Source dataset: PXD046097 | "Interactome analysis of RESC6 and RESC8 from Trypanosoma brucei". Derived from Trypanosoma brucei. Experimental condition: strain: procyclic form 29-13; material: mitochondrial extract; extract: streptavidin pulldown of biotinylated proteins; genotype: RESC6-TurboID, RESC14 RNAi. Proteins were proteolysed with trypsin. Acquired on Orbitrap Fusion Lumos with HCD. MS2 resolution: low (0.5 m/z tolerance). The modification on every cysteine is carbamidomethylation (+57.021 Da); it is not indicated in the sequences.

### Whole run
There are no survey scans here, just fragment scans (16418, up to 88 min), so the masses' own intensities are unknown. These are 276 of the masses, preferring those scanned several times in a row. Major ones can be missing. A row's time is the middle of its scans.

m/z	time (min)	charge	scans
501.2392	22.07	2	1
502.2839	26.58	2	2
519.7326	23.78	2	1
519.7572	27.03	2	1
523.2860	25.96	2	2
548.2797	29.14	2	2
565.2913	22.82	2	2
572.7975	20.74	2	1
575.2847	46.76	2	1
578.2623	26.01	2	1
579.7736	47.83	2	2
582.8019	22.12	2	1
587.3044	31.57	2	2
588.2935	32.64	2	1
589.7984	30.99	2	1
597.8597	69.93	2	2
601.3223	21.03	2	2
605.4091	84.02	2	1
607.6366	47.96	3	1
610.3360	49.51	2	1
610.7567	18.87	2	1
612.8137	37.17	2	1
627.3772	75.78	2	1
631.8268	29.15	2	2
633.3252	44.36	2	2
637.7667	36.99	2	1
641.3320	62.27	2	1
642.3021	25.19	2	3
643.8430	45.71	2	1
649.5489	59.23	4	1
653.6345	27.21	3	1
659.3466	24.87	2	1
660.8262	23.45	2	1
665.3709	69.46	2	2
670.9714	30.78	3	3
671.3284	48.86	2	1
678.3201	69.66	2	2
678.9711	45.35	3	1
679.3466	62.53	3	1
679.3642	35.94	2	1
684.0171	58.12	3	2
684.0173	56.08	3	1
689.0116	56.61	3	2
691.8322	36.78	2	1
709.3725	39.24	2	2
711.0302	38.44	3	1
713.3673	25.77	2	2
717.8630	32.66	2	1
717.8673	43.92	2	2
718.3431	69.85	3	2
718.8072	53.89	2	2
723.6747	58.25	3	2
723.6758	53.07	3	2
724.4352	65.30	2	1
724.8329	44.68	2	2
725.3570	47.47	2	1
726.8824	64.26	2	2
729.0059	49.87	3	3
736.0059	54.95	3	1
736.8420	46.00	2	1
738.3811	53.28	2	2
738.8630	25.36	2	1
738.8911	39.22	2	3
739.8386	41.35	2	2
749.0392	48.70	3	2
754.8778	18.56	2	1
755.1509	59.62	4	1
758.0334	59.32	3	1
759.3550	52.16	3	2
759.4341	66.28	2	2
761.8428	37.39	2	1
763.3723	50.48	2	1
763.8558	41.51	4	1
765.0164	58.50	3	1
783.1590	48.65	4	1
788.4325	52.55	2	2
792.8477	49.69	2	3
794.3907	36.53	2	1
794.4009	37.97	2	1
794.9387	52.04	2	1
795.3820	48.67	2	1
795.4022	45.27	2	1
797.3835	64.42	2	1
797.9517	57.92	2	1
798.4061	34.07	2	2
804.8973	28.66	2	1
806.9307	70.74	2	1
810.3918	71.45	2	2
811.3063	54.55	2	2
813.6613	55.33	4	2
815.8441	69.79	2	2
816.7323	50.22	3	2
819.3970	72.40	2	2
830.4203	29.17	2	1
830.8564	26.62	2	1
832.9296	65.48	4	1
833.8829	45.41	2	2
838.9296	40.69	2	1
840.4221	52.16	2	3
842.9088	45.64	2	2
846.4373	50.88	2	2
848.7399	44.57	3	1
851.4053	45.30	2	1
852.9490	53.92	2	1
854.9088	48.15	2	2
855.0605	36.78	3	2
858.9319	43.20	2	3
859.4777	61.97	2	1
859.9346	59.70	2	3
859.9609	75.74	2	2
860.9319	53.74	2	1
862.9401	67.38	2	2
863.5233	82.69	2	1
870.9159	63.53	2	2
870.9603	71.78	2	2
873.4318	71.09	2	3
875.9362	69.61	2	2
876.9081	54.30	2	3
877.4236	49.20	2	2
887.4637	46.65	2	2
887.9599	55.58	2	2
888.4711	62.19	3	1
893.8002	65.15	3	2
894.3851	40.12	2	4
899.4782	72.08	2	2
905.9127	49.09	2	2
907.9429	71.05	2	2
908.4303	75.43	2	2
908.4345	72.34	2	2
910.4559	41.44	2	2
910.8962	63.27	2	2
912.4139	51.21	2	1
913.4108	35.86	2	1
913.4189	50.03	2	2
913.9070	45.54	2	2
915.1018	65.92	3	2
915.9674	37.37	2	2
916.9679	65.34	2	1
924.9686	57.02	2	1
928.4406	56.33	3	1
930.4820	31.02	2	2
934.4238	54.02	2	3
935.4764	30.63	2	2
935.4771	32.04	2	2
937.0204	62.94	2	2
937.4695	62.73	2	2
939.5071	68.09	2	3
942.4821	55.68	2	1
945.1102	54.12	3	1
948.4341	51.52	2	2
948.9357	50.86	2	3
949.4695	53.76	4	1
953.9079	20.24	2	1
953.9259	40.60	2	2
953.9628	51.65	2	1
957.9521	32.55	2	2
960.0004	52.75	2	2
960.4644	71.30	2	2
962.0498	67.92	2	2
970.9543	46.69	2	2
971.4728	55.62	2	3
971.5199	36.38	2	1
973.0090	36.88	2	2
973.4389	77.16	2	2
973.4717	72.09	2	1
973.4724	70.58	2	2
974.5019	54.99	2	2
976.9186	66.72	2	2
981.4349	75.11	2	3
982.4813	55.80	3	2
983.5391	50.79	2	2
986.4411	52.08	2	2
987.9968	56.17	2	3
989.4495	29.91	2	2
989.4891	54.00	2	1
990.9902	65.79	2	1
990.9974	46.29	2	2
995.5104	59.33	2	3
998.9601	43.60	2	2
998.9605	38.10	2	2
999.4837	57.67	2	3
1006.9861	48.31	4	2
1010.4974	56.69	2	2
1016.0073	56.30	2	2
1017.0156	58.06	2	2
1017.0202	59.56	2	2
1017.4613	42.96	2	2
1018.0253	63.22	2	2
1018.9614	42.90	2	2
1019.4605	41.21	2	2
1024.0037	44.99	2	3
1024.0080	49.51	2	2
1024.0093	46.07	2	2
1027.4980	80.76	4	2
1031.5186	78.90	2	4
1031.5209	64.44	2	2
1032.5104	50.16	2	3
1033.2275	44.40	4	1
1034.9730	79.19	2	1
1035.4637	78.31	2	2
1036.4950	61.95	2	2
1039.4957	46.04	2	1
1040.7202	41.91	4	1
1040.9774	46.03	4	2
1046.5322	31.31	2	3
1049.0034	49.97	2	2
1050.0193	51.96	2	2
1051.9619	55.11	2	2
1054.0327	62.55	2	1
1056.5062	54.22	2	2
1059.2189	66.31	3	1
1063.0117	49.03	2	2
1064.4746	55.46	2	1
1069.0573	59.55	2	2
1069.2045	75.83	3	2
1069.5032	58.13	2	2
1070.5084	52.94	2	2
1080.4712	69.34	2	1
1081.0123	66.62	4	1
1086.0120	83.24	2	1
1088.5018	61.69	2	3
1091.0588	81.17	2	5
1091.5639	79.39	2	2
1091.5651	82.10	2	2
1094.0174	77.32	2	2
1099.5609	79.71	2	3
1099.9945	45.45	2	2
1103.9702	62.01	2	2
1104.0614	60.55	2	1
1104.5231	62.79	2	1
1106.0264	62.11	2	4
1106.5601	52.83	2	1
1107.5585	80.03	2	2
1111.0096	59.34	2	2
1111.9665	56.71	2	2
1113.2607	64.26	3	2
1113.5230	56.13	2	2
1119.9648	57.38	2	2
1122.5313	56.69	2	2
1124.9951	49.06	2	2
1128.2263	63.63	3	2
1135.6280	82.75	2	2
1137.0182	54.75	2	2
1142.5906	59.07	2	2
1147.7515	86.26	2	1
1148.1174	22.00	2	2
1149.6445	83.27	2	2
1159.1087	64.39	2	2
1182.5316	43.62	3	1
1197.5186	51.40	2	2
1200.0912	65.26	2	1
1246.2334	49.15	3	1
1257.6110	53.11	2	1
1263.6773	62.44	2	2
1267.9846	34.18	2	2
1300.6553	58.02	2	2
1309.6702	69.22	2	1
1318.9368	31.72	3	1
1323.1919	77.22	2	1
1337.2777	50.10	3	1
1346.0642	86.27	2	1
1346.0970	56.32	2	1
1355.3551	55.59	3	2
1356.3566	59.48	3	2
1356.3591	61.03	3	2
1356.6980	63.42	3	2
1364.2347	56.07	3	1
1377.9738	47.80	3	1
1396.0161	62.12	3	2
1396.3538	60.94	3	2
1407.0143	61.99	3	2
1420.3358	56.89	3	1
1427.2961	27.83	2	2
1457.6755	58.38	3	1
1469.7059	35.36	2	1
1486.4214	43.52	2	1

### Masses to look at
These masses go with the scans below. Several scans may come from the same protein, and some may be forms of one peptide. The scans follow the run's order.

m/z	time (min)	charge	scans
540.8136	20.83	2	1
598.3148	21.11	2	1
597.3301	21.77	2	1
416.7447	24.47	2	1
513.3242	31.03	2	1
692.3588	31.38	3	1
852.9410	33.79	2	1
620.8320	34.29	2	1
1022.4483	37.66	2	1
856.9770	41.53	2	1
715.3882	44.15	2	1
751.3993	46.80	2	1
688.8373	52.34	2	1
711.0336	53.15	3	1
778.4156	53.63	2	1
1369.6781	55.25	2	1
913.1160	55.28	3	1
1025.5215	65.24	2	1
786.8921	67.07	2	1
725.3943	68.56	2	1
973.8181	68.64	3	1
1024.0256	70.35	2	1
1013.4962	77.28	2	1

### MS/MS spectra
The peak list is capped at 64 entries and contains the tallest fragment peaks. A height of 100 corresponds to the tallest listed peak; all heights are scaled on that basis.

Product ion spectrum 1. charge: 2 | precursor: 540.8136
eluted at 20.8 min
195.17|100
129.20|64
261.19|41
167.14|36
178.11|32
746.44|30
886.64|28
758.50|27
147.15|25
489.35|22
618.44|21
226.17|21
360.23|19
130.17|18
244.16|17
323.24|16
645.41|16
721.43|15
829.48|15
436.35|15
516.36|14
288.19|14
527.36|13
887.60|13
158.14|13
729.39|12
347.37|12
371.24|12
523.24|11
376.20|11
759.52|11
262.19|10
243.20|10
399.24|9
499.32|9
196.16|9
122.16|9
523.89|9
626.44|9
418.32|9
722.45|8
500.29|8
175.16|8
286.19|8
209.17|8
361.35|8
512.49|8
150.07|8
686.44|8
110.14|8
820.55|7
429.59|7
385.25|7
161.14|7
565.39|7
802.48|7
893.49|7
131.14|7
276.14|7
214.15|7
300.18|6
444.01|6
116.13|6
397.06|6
Call: GHKIEGVVNK (prob. 99%)
Fragment annotation:
147.15 y_1
261.19 y_2
360.23 y_3
516.36 y_5
645.41 y_6
758.50 y_7
886.64 y_8
444.01 y_8(2+)
512.49 y_9(2+)
195.17 b_2
323.24 b_3
436.35 b_4
565.39 b_5
721.43 b_7
820.55 b_8
129.20 y_1-H2O
243.20 y_2-H2O
244.16 y_2-NH3
499.32 y_5-NH3
418.32 b_4-H2O
802.48 b_8-H2O
167.14 a_2
110.14 immonium H
722.45 b_7 isotope
759.52 y_7 isotope
887.60 y_8 isotope

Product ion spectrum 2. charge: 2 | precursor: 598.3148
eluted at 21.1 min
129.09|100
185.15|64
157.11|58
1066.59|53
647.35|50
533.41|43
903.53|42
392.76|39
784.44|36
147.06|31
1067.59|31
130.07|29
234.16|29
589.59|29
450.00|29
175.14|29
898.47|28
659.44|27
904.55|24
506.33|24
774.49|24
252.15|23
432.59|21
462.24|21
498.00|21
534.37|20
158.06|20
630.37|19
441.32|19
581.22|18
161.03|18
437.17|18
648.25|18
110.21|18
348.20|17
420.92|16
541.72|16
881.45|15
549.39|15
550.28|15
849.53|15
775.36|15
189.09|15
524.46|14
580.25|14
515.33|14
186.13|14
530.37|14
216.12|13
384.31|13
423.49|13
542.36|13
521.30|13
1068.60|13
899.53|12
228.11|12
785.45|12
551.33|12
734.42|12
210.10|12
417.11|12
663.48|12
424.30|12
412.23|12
Call: LALNHNANNSK (prob. 99%)
Fragment annotation:
147.06 y_1
234.16 y_2
348.20 y_3
462.24 y_4
533.41 y_5
647.35 y_6
784.44 y_7
392.76 y_7(2+)
898.47 y_8
506.33 y_9(2+)
185.15 b_2
412.23 b_4
549.39 b_5
663.48 b_6
734.42 b_7
129.09 y_1-H2O
216.12 y_2-H2O
515.33 y_5-H2O
881.45 y_8-NH3
157.11 a_2
384.31 a_4
589.59 parent-H2O(2+)
110.21 immonium H
534.37 y_5 isotope
648.25 y_6 isotope
785.45 y_7 isotope
899.53 y_8 isotope

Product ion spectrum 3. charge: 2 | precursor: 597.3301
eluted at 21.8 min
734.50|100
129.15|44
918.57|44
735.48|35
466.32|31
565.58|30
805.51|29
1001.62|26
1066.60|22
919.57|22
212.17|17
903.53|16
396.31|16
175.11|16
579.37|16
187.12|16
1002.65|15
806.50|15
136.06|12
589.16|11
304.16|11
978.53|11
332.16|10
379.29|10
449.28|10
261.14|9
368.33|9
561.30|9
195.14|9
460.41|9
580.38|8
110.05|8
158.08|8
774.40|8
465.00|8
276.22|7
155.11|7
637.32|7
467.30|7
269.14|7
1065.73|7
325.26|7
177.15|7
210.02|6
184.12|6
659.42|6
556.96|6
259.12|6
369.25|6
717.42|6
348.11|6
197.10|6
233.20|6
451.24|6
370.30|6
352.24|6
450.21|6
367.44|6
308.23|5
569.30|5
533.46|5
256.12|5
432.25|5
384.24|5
Call: KM(+15.99)LAPGNPPPR (prob. 99%)
Fragment annotation:
175.11 y_1
369.25 y_3
466.32 y_4
580.38 y_5
637.32 y_6
734.50 y_7
805.51 y_8
918.57 y_9
1065.73 y_10
533.46 y_10(2+)
276.22 b_2
460.41 b_4
158.08 y_1-NH3
352.24 y_3-NH3
449.28 y_4-NH3
717.42 y_7-NH3
259.12 b_2-NH3
1001.62 b_10-H2O
432.25 a_4
467.30 y_4 isotope
735.48 y_7 isotope
806.50 y_8 isotope
919.57 y_9 isotope
1002.65 b_10-H2O isotope

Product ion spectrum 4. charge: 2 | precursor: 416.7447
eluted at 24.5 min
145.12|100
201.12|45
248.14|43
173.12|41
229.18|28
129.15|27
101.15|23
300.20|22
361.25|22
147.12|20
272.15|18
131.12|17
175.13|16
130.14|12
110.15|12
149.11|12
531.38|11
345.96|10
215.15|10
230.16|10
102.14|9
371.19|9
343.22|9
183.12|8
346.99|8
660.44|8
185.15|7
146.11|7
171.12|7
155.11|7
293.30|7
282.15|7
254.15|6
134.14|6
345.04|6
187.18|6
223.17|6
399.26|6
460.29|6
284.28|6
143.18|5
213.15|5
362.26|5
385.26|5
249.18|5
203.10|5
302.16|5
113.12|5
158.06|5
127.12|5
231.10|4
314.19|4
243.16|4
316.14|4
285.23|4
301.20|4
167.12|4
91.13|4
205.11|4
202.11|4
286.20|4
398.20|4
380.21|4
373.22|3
Call: TAEAVITK (prob. 99%)
Fragment annotation:
147.12 y_1
248.14 y_2
361.25 y_3
460.29 y_4
531.38 y_5
660.44 y_6
173.12 b_2
302.16 b_3
373.22 b_4
129.15 y_1-H2O
343.22 y_3-H2O
155.11 b_2-H2O
145.12 a_2
362.26 y_3 isotope

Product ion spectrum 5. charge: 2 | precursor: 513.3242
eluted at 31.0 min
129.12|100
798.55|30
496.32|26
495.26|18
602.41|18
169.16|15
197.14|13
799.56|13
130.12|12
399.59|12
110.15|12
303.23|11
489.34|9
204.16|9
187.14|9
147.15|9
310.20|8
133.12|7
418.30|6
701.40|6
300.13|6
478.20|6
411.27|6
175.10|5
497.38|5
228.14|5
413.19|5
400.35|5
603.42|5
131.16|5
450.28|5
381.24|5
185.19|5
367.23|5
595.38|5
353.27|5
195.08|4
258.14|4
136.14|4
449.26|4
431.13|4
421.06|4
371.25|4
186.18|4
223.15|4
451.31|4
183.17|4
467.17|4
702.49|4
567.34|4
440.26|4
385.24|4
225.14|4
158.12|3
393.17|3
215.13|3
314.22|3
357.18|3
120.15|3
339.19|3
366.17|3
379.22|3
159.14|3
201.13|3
Call: VKPVLADVGK (prob. 99%)
Fragment annotation:
147.15 y_1
204.16 y_2
303.23 y_3
418.30 y_4
489.34 y_5
602.41 y_6
701.40 y_7
798.55 y_8
228.14 b_2
129.12 y_1-H2O
187.14 y_2-NH3
603.42 y_6 isotope
702.49 y_7 isotope
799.56 y_8 isotope

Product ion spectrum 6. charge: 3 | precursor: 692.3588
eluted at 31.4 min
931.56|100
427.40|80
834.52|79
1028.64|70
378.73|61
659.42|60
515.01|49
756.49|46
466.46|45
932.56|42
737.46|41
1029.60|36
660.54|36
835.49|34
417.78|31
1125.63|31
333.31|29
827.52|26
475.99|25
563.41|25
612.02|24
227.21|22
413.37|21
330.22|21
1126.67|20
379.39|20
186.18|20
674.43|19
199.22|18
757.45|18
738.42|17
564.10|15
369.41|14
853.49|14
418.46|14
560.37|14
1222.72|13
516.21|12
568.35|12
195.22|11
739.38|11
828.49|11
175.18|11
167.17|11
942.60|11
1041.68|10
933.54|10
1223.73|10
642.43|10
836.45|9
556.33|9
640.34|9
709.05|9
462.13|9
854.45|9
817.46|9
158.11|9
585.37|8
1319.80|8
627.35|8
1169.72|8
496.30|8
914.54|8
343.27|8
Call: ILASNCPPPPPPPPGSPSHR (prob. 99%)
Fragment annotation:
175.18 y_1
496.30 y_4
640.34 y_6
737.46 y_7
369.41 y_7(2+)
834.52 y_8
417.78 y_8(2+)
931.56 y_9
466.46 y_9(2+)
1028.64 y_10
515.01 y_10(2+)
343.27 y_10(3+)
1125.63 y_11
563.41 y_11(2+)
1222.72 y_12
612.02 y_12(2+)
1319.80 y_13
709.05 y_14(2+)
227.21 b_2
659.42 b_6
756.49 b_7
378.73 b_7(2+)
853.49 b_8
427.40 b_8(2+)
475.99 b_9(2+)
817.46 y_8-NH3
914.54 y_9-NH3
642.43 b_6-NH3
199.22 a_2
757.45 b_7 isotope
835.49 y_8 isotope
854.45 b_8 isotope
932.56 y_9 isotope
1029.60 y_10 isotope

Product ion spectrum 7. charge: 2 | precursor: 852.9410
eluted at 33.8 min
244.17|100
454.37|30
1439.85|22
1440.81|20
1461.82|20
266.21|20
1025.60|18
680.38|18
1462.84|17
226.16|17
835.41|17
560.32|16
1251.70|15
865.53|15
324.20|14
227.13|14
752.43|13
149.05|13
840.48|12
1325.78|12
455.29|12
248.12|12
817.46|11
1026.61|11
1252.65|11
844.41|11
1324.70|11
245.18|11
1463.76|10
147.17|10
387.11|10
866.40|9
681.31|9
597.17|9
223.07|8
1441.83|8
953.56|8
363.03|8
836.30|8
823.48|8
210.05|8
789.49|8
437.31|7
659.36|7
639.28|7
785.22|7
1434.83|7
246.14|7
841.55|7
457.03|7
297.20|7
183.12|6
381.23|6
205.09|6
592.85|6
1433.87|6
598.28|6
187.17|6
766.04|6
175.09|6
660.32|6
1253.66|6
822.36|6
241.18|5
Call: HKDSGNIICPEPLPK (prob. 99%)
Fragment annotation:
147.17 y_1
244.17 y_2
454.37 y_4
680.38 y_6
840.48 y_7
953.56 y_8
1324.70 y_12
1439.85 y_13
266.21 b_2
381.23 b_3
639.28 b_6
752.43 b_7
865.53 b_8
1025.60 b_9
1251.70 b_11
1461.82 b_13
226.16 y_2-H2O
437.31 y_4-NH3
822.36 y_7-H2O
823.48 y_7-NH3
248.12 b_2-H2O
1433.87 a_13
455.29 y_4 isotope
681.31 y_6 isotope
841.55 y_7 isotope
866.40 b_8 isotope
1026.61 b_9 isotope
1252.65 b_11 isotope
1440.81 y_13 isotope
1462.84 b_13 isotope

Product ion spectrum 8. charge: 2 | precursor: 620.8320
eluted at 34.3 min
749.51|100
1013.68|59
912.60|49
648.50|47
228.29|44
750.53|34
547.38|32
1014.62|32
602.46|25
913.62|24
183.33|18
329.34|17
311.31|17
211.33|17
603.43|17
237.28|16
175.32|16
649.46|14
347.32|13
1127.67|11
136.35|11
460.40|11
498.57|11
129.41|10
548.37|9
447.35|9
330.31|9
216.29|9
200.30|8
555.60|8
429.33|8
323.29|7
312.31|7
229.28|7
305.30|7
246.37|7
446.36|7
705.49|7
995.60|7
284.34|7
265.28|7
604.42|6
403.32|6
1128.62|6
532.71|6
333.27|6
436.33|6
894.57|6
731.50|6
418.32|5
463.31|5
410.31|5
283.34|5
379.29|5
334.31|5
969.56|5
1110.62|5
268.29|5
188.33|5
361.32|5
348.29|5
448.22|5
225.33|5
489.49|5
Call: LNTYTTSITAR (prob. 99%)
Fragment annotation:
175.32 y_1
246.37 y_2
347.32 y_3
460.40 y_4
547.38 y_5
648.50 y_6
749.51 y_7
912.60 y_8
1013.68 y_9
1127.67 y_10
228.29 b_2
329.34 b_3
731.50 y_7-H2O
498.57 y_9-H2O(2+)
1110.62 y_10-NH3
211.33 b_2-NH3
311.31 b_3-H2O
200.30 a_2
136.35 immonium Y
548.37 y_5 isotope
649.46 y_6 isotope
750.53 y_7 isotope
913.62 y_8 isotope
1014.62 y_9 isotope
1128.62 y_10 isotope

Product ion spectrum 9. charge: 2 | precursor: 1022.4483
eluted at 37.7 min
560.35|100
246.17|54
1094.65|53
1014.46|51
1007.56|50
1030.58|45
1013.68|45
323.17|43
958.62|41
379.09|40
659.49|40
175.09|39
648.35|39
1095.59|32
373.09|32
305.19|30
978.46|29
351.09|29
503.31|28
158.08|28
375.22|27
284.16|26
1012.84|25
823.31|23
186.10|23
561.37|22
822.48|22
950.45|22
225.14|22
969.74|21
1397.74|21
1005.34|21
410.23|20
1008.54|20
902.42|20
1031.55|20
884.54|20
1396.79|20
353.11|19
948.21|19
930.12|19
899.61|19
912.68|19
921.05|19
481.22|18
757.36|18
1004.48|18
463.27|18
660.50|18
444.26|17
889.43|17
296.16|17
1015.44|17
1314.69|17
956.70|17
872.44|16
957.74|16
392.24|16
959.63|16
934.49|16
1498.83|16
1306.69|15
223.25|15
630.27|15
Call: MGICGEHGGDPATIGFCHK (prob. 90%)
Fragment annotation:
1030.58 y_9
1396.79 y_13
1014.46 b_10
757.36 a_7
284.16 b_3-H2O or y_2
444.26 y_3 or b_4-H2O
648.35 y_5 or b_6
1013.68 parent-H2O(2+)
1015.44 b_10 isotope
1031.55 y_9 isotope
1397.74 y_13 isotope

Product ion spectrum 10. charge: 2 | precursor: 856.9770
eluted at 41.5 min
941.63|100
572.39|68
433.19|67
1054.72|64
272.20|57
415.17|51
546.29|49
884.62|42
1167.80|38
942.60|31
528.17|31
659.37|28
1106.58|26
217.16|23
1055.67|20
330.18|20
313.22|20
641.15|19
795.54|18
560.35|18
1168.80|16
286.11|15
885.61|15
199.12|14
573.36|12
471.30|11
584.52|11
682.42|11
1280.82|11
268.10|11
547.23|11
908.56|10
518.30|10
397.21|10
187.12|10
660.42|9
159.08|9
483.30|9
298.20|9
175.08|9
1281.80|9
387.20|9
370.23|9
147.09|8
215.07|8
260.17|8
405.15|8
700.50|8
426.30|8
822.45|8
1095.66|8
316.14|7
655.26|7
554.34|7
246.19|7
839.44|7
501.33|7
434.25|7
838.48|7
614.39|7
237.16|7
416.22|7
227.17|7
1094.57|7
Call: DTSEIILGPSKPSQIK (prob. 99%)
Fragment annotation:
147.09 y_1
260.17 y_2
572.39 y_5
700.50 y_6
884.62 y_8
941.63 y_9
471.30 y_9(2+)
1054.72 y_10
528.17 y_10(2+)
1167.80 y_11
584.52 y_11(2+)
1280.82 y_12
641.15 y_12(2+)
217.16 b_2
433.19 b_4
546.29 b_5
659.37 b_6
370.23 y_3-H2O
554.34 y_5-H2O
682.42 y_6-H2O
199.12 b_2-H2O
286.11 b_3-H2O
415.17 b_4-H2O
908.56 b_9-H2O
405.15 a_4
518.30 a_5
434.25 b_4 isotope
547.23 b_5 isotope
573.36 y_5 isotope
660.42 b_6 isotope
885.61 y_8 isotope
942.60 y_9 isotope
1055.67 y_10 isotope
1168.80 y_11 isotope
1281.80 y_12 isotope

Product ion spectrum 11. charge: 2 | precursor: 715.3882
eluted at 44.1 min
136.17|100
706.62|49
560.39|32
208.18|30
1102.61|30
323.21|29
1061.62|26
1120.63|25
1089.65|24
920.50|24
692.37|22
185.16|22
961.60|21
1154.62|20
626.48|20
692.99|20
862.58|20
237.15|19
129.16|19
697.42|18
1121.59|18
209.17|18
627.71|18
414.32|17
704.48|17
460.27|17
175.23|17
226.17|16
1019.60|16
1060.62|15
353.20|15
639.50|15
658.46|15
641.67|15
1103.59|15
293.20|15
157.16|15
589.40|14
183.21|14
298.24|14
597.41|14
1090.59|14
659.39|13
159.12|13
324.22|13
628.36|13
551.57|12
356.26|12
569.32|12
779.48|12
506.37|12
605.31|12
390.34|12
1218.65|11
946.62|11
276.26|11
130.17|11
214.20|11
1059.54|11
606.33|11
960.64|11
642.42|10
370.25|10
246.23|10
Call: QLQVVTGDLAETR (prob. 99%)
Fragment annotation:
175.23 y_1
276.26 y_2
589.40 y_5
704.48 y_6
862.58 y_8
961.60 y_9
1060.62 y_10
370.25 b_3
1154.62 b_11
157.16 y_1-H2O
353.20 b_3-NH3
214.20 a_2
706.62 parent-H2O(2+)

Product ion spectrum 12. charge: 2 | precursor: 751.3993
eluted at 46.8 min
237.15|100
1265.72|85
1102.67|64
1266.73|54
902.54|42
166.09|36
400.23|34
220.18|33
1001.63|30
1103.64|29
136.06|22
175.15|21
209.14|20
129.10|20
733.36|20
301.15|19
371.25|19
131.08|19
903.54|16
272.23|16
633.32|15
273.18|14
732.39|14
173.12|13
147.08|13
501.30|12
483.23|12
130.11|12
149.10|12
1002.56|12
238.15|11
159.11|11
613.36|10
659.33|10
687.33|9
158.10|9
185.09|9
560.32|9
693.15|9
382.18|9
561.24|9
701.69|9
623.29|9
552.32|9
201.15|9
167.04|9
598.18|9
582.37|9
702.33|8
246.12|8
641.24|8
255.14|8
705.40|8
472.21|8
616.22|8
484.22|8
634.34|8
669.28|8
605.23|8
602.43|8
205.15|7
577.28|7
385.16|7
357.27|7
Call: VHYTVGTMIEVPR (prob. 99%)
Fragment annotation:
175.15 y_1
272.23 y_2
371.25 y_3
613.36 y_5
902.54 y_8
1001.63 y_9
1102.67 y_10
1265.72 y_11
633.32 y_11(2+)
237.15 b_2
400.23 b_3
501.30 b_4
158.10 y_1-NH3
255.14 y_2-NH3
382.18 b_3-H2O
582.37 b_5-H2O
209.14 a_2
483.23 b_4-H2O or y_4-NH3
136.06 immonium Y
903.54 y_8 isotope
1103.64 y_10 isotope
1266.73 y_11 isotope

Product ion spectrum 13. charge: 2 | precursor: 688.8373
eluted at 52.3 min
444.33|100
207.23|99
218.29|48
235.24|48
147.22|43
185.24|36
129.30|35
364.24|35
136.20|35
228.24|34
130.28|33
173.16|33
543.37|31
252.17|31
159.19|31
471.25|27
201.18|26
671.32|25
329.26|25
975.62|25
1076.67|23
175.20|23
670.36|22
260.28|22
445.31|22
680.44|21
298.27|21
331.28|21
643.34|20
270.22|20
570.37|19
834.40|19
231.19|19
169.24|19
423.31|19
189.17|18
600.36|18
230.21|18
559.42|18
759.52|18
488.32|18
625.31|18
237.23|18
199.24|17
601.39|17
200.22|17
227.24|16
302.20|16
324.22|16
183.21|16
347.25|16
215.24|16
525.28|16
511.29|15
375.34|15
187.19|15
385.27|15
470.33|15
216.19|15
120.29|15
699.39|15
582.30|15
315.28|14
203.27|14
Call: SFEFWHVPEAK (prob. 99%)
Fragment annotation:
147.22 y_1
218.29 y_2
347.25 y_3
444.33 y_4
543.37 y_5
680.44 y_6
235.24 b_2
364.24 b_3
511.29 b_4
834.40 b_6
201.18 y_2-NH3
329.26 y_3-H2O
207.23 a_2
120.29 immonium F
159.19 immonium W
445.31 y_4 isotope

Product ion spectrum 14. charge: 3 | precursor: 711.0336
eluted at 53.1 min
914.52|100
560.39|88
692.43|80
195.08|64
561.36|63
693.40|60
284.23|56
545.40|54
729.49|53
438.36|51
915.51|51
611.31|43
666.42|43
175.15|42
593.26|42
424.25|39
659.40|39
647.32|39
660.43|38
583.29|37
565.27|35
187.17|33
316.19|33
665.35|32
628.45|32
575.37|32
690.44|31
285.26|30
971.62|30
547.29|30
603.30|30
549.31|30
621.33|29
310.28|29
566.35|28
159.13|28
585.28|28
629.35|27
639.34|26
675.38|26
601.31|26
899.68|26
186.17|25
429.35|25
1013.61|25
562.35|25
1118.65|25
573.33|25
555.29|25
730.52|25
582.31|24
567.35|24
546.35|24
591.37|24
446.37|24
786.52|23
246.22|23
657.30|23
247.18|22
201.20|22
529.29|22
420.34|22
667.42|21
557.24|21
Call: DKTVFVLGEEVGQYQGAYK (prob. 99%)
Fragment annotation:
310.28 y_2
438.36 y_4
729.49 y_6
429.35 y_7(2+)
914.52 y_8
1013.61 y_9
591.37 b_5
690.44 b_6
1118.65 b_10
420.34 y_4-H2O
549.31 y_5-NH3
573.33 b_5-H2O
786.52 b_7-NH3
730.52 y_6 isotope
915.51 y_8 isotope

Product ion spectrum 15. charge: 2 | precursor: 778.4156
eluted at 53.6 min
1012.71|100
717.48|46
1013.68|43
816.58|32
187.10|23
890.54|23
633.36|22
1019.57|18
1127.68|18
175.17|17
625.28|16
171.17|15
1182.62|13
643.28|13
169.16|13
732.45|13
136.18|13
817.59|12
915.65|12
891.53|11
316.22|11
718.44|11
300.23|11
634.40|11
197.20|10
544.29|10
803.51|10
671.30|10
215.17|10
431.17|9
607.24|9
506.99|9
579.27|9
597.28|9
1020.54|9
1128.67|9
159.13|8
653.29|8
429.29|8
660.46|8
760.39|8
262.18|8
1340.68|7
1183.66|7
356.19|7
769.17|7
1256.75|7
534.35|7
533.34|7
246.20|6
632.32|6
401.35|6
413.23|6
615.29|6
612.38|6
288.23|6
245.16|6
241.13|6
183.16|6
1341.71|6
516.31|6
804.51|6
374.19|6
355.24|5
Call: LGEEDPVVGCVILR (prob. 99%)
Fragment annotation:
175.17 y_1
288.23 y_2
660.46 y_5
717.48 y_6
816.58 y_7
915.65 y_8
1012.71 y_9
506.99 y_9(2+)
1127.68 y_10
1256.75 y_11
171.17 b_2
300.23 b_3
429.29 b_4
544.29 b_5
516.31 a_5
718.44 y_6 isotope
817.59 y_7 isotope
1013.68 y_9 isotope
1128.67 y_10 isotope

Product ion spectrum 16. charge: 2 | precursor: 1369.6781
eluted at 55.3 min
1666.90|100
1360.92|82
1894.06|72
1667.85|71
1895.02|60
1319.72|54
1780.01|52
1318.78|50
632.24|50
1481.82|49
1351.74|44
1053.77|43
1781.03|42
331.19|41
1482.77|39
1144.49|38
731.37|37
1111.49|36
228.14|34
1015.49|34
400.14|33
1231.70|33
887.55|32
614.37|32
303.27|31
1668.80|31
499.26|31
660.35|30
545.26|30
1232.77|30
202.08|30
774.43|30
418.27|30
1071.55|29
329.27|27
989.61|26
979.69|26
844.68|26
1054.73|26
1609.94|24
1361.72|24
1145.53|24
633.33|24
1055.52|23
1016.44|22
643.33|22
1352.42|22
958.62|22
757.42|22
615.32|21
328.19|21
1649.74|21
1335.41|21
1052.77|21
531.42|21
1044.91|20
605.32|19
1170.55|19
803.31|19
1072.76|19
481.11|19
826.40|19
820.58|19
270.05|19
Call: SNESVDVLNLGQYSSEQLNEVERK at M+1 (prob. 98%)
Fragment annotation:
303.27 y_2
531.42 y_4
660.35 y_5
774.43 y_6
887.55 y_7
1015.49 y_8
1144.49 y_9
1231.70 y_10
1318.78 y_11
1481.82 y_12
1609.94 y_13
1666.90 y_14
1780.01 y_15
1894.06 y_16
1053.77 y_18(2+)
202.08 b_2
331.19 b_3
418.27 b_4
632.24 b_6
731.37 b_7
958.62 b_9
1071.55 b_10
643.33 y_5-NH3
757.42 y_6-NH3
1649.74 y_14-NH3
400.14 b_4-H2O
499.26 b_5-H2O
614.37 b_6-H2O
826.40 b_8-H2O
1111.49 b_11-NH3 or y_19(2+)
633.33 b_6 isotope
1016.44 y_8 isotope
1145.53 y_9 isotope
1232.77 y_10 isotope
1482.77 y_12 isotope
1667.85 y_14 isotope
1781.03 y_15 isotope
1895.02 y_16 isotope

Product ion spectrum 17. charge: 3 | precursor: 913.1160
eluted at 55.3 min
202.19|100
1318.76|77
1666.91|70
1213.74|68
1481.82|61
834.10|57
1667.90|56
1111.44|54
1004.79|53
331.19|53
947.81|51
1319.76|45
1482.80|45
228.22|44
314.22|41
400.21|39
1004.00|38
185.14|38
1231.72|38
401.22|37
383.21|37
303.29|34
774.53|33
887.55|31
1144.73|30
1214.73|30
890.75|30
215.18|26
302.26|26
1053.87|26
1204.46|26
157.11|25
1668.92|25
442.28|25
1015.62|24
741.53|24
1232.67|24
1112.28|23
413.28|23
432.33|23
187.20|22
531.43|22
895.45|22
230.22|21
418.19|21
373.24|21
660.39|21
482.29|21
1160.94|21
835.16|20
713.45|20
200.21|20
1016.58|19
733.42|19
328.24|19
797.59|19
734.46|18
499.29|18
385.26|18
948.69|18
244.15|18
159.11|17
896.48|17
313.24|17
Call: SNESVDVLNLGQYSSEQLNEVERK (prob. 99%)
Fragment annotation:
303.29 y_2
432.33 y_3
531.43 y_4
660.39 y_5
774.53 y_6
887.55 y_7
1015.62 y_8
1144.73 y_9
1231.72 y_10
1318.76 y_11
1481.82 y_12
741.53 y_12(2+)
1666.91 y_14
834.10 y_14(2+)
890.75 y_15(2+)
947.81 y_16(2+)
1004.00 y_17(2+)
1053.87 y_18(2+)
1111.44 y_19(2+)
1160.94 y_20(2+)
1204.46 y_21(2+)
202.19 b_2
331.19 b_3
418.19 b_4
797.59 b_15(2+)
1213.74 y_10-H2O
185.14 b_2-NH3
313.24 b_3-H2O
314.22 b_3-NH3
400.21 b_4-H2O
499.29 b_5-H2O
713.45 b_7-H2O
1016.58 y_8 isotope
1232.67 y_10 isotope
1319.76 y_11 isotope
1482.80 y_12 isotope
1667.90 y_14 isotope

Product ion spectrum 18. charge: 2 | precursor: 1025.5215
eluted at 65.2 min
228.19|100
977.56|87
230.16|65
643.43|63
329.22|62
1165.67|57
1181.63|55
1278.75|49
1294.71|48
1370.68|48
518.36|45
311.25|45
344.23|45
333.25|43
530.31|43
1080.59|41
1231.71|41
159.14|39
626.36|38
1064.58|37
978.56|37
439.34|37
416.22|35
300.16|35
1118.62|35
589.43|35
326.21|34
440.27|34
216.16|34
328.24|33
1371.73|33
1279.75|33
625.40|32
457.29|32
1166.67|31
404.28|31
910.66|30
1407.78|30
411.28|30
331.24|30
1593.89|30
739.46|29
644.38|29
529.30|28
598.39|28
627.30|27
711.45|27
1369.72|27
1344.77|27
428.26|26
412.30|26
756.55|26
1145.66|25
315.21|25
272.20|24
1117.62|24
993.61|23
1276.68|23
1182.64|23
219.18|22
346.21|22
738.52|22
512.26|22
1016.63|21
Call: none found

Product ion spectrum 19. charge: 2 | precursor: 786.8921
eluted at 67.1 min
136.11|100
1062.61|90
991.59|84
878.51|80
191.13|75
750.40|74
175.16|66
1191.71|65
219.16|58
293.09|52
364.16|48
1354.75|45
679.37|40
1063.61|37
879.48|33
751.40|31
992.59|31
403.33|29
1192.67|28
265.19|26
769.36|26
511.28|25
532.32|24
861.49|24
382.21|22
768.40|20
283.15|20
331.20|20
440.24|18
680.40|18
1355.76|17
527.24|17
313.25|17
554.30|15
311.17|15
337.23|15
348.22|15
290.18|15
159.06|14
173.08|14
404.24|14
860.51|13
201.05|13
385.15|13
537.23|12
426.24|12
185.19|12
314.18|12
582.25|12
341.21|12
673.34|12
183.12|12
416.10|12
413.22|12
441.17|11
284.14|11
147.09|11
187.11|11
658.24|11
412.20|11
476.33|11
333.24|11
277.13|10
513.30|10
Call: AFYEALQAFELDR (prob. 99%)
Fragment annotation:
175.16 y_1
290.18 y_2
403.33 y_3
532.32 y_4
679.37 y_5
750.40 y_6
878.51 y_7
991.59 y_8
1062.61 y_9
1191.71 y_10
1354.75 y_11
219.16 b_2
382.21 b_3
511.28 b_4
582.25 b_5
860.51 y_7-H2O
861.49 y_7-NH3
364.16 b_3-H2O
191.13 a_2
554.30 a_5
136.11 immonium Y
680.40 y_5 isotope
751.40 y_6 isotope
879.48 y_7 isotope
992.59 y_8 isotope
1063.61 y_9 isotope
1192.67 y_10 isotope
1355.76 y_11 isotope

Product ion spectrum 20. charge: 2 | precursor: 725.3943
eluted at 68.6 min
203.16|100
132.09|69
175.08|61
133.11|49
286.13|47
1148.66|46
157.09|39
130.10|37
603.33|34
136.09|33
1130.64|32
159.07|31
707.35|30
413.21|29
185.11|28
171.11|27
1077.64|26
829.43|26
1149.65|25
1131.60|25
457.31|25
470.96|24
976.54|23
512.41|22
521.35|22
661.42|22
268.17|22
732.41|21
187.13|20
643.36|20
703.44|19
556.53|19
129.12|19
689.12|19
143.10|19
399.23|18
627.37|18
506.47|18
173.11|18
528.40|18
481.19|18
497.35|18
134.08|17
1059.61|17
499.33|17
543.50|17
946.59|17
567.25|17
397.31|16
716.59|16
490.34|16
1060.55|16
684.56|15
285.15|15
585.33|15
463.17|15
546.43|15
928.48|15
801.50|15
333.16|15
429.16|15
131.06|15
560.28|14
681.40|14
Call: TTTLFQHFTAVAL (prob. 99%)
Fragment annotation:
132.09 y_1
829.43 b_7
976.54 b_8
1077.64 b_9
1148.66 b_10
185.11 b_2-H2O
286.13 b_3-H2O
399.23 b_4-H2O
546.43 b_5-H2O
1059.61 b_9-H2O
1130.64 b_10-H2O
175.08 a_2
801.50 a_7
203.16 y_2 or b_2
716.59 parent-H2O(2+)
1149.65 b_10 isotope

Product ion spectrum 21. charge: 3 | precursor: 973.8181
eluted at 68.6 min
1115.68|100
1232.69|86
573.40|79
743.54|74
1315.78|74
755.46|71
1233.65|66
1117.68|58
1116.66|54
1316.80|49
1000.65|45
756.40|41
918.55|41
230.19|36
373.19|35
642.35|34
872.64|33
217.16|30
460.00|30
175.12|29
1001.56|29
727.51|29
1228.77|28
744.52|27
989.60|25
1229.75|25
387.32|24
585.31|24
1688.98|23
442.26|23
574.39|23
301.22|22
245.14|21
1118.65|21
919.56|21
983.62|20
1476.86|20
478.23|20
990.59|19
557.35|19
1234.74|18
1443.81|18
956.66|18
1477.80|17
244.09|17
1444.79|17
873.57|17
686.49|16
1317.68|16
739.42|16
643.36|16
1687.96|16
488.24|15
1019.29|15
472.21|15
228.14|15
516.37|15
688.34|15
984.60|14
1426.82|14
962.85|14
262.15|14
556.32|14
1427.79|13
Call: HYGNLGIYAQDPFQSIDQEGIGELVR (prob. 99%)
Fragment annotation:
175.12 y_1
387.32 y_3
516.37 y_4
573.40 y_5
686.49 y_6
743.54 y_7
872.64 y_8
1000.65 y_9
1115.68 y_10
1228.77 y_11
1315.78 y_12
1443.81 y_13
1687.96 y_15
301.22 b_2
472.21 b_4
585.31 b_5
642.35 b_6
755.46 b_7
918.55 b_8
460.00 b_8(2+)
989.60 b_9
1232.69 b_11
1476.86 b_13
556.32 y_5-NH3
983.62 y_9-NH3
1426.82 y_13-NH3
557.35 a_5
727.51 a_7
1117.68 b_10 or b_20(2+)
574.39 y_5 isotope
643.36 b_6 isotope
744.52 y_7 isotope
756.40 b_7 isotope
873.57 y_8 isotope
919.56 b_8 isotope
984.60 y_9-NH3 isotope
990.59 b_9 isotope
1116.66 y_10 isotope
1229.75 y_11 isotope
1233.65 b_11 isotope
1316.80 y_12 isotope
1427.79 y_13-NH3 isotope
1444.79 y_13 isotope
1477.80 b_13 isotope

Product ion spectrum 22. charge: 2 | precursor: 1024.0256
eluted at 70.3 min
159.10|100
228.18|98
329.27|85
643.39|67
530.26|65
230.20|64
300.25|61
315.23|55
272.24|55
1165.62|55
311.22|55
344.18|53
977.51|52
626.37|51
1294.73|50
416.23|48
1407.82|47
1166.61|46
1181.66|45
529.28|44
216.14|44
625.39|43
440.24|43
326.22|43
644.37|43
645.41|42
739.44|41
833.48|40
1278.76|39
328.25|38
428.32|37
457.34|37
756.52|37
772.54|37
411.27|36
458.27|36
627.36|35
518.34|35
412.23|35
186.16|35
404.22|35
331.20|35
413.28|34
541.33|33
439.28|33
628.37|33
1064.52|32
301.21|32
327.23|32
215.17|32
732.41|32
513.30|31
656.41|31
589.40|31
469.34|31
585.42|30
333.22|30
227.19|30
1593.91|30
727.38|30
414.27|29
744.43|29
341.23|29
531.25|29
Call: not identified

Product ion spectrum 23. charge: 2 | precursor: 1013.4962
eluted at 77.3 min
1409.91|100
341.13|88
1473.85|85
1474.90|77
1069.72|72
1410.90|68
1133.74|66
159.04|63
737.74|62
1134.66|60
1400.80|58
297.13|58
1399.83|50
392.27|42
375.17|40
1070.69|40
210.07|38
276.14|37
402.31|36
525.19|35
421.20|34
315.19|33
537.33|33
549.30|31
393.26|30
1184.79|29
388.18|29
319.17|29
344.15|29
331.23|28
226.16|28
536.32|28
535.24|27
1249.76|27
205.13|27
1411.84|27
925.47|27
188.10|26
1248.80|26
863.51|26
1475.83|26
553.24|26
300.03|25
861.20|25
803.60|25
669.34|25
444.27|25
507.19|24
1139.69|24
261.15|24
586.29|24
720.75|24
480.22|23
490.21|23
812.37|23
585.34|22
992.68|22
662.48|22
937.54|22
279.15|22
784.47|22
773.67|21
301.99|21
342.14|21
Call: TGCSFPQDPVM(+15.99)QLFAAIK (prob. 99%)
Fragment annotation:
331.23 y_3
402.31 y_4
549.30 y_5
662.48 y_6
937.54 y_8
1133.74 y_10
1248.80 y_11
1473.85 y_13
737.74 y_13(2+)
159.04 b_2
319.17 b_3
553.24 b_5
388.18 b_4-H2O
535.24 b_5-H2O
1134.66 y_10 isotope
1474.90 y_13 isotope

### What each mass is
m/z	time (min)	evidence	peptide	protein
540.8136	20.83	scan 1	GHKIEGVVNK	25N14.5
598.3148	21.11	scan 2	LALNHNANNSK	Trypanosoma Tc-38 (p38) protein domain-containing protein (Q38BH8)
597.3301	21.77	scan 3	KM(+15.99)LAPGNPPPR	Flagellum targeting protein kharon1 (Q38A80)
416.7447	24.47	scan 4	TAEAVITK	Pyruvate, phosphate dikinase (Q385E1)
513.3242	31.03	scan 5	VKPVLADVGK	Tb07.13M20.300
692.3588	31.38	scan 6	ILASNCPPPPPPPPGSPSHR	Flagellum targeting protein kharon1 (Q38A80)
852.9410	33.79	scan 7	HKDSGNIICPEPLPK	Flagellum targeting protein kharon1 (Q38A80)
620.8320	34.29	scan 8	LNTYTTSITAR	25N14.5
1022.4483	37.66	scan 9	MGICGEHGGDPATIGFCHK	Pyruvate, phosphate dikinase (Q385E1)
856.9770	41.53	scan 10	DTSEIILGPSKPSQIK	Flagellum targeting protein kharon1 (Q38A80)
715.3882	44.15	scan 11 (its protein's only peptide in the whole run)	QLQVVTGDLAETR	Tb06.28P18.330 (rests on one peptide)
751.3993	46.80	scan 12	VHYTVGTMIEVPR	Pyruvate, phosphate dikinase (Q385E1)
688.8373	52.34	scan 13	SFEFWHVPEAK	Succinate dehydrogenase subunit (Q584Q7)
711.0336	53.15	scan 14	DKTVFVLGEEVGQYQGAYK	Tb03.30P12.440
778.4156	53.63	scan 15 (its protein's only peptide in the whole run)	LGEEDPVVGCVILR	Tb03.30P12.620 (rests on one peptide)
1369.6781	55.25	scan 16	SNESVDVLNLGQYSSEQLNEVERK at M+1	Flagellum targeting protein kharon1 (Q38A80)
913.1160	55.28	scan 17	SNESVDVLNLGQYSSEQLNEVERK	Flagellum targeting protein kharon1 (Q38A80)
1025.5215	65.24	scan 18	unknown	-
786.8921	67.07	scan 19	AFYEALQAFELDR	Tb07.29K4.330
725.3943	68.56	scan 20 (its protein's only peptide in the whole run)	TTTLFQHFTAVAL	Tb05.30H13.320 (rests on one peptide)
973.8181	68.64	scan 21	HYGNLGIYAQDPFQSIDQEGIGELVR	Pyruvate, phosphate dikinase (Q385E1)
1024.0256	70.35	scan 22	unknown	-
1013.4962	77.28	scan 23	TGCSFPQDPVM(+15.99)QLFAAIK	Pyruvate, phosphate dikinase (Q385E1)

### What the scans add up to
- Scans 1 and 8: 2 peptides of Voltage-dependent anion-selective channel (25N14.5, Q586M2). These scans cover residues 93-102 and 179-189 of its 270 residues.
- Scans 3, 6, 7, 10, 16 and 17: 5 peptides of Flagellum targeting protein kharon1 (Tb10.6k15.1500, Q38A80). These scans cover residues 16-35, 79-94, 156-166, 193-207 and 226-249 of its 411 residues.
- Scans 4, 9, 12, 21 and 23: 5 peptides of Pyruvate, phosphate dikinase (Tb11.02.4150, Q385E1). These scans cover residues 197-214, 749-756, 761-773, 813-838 and 853-871 of its 913 residues.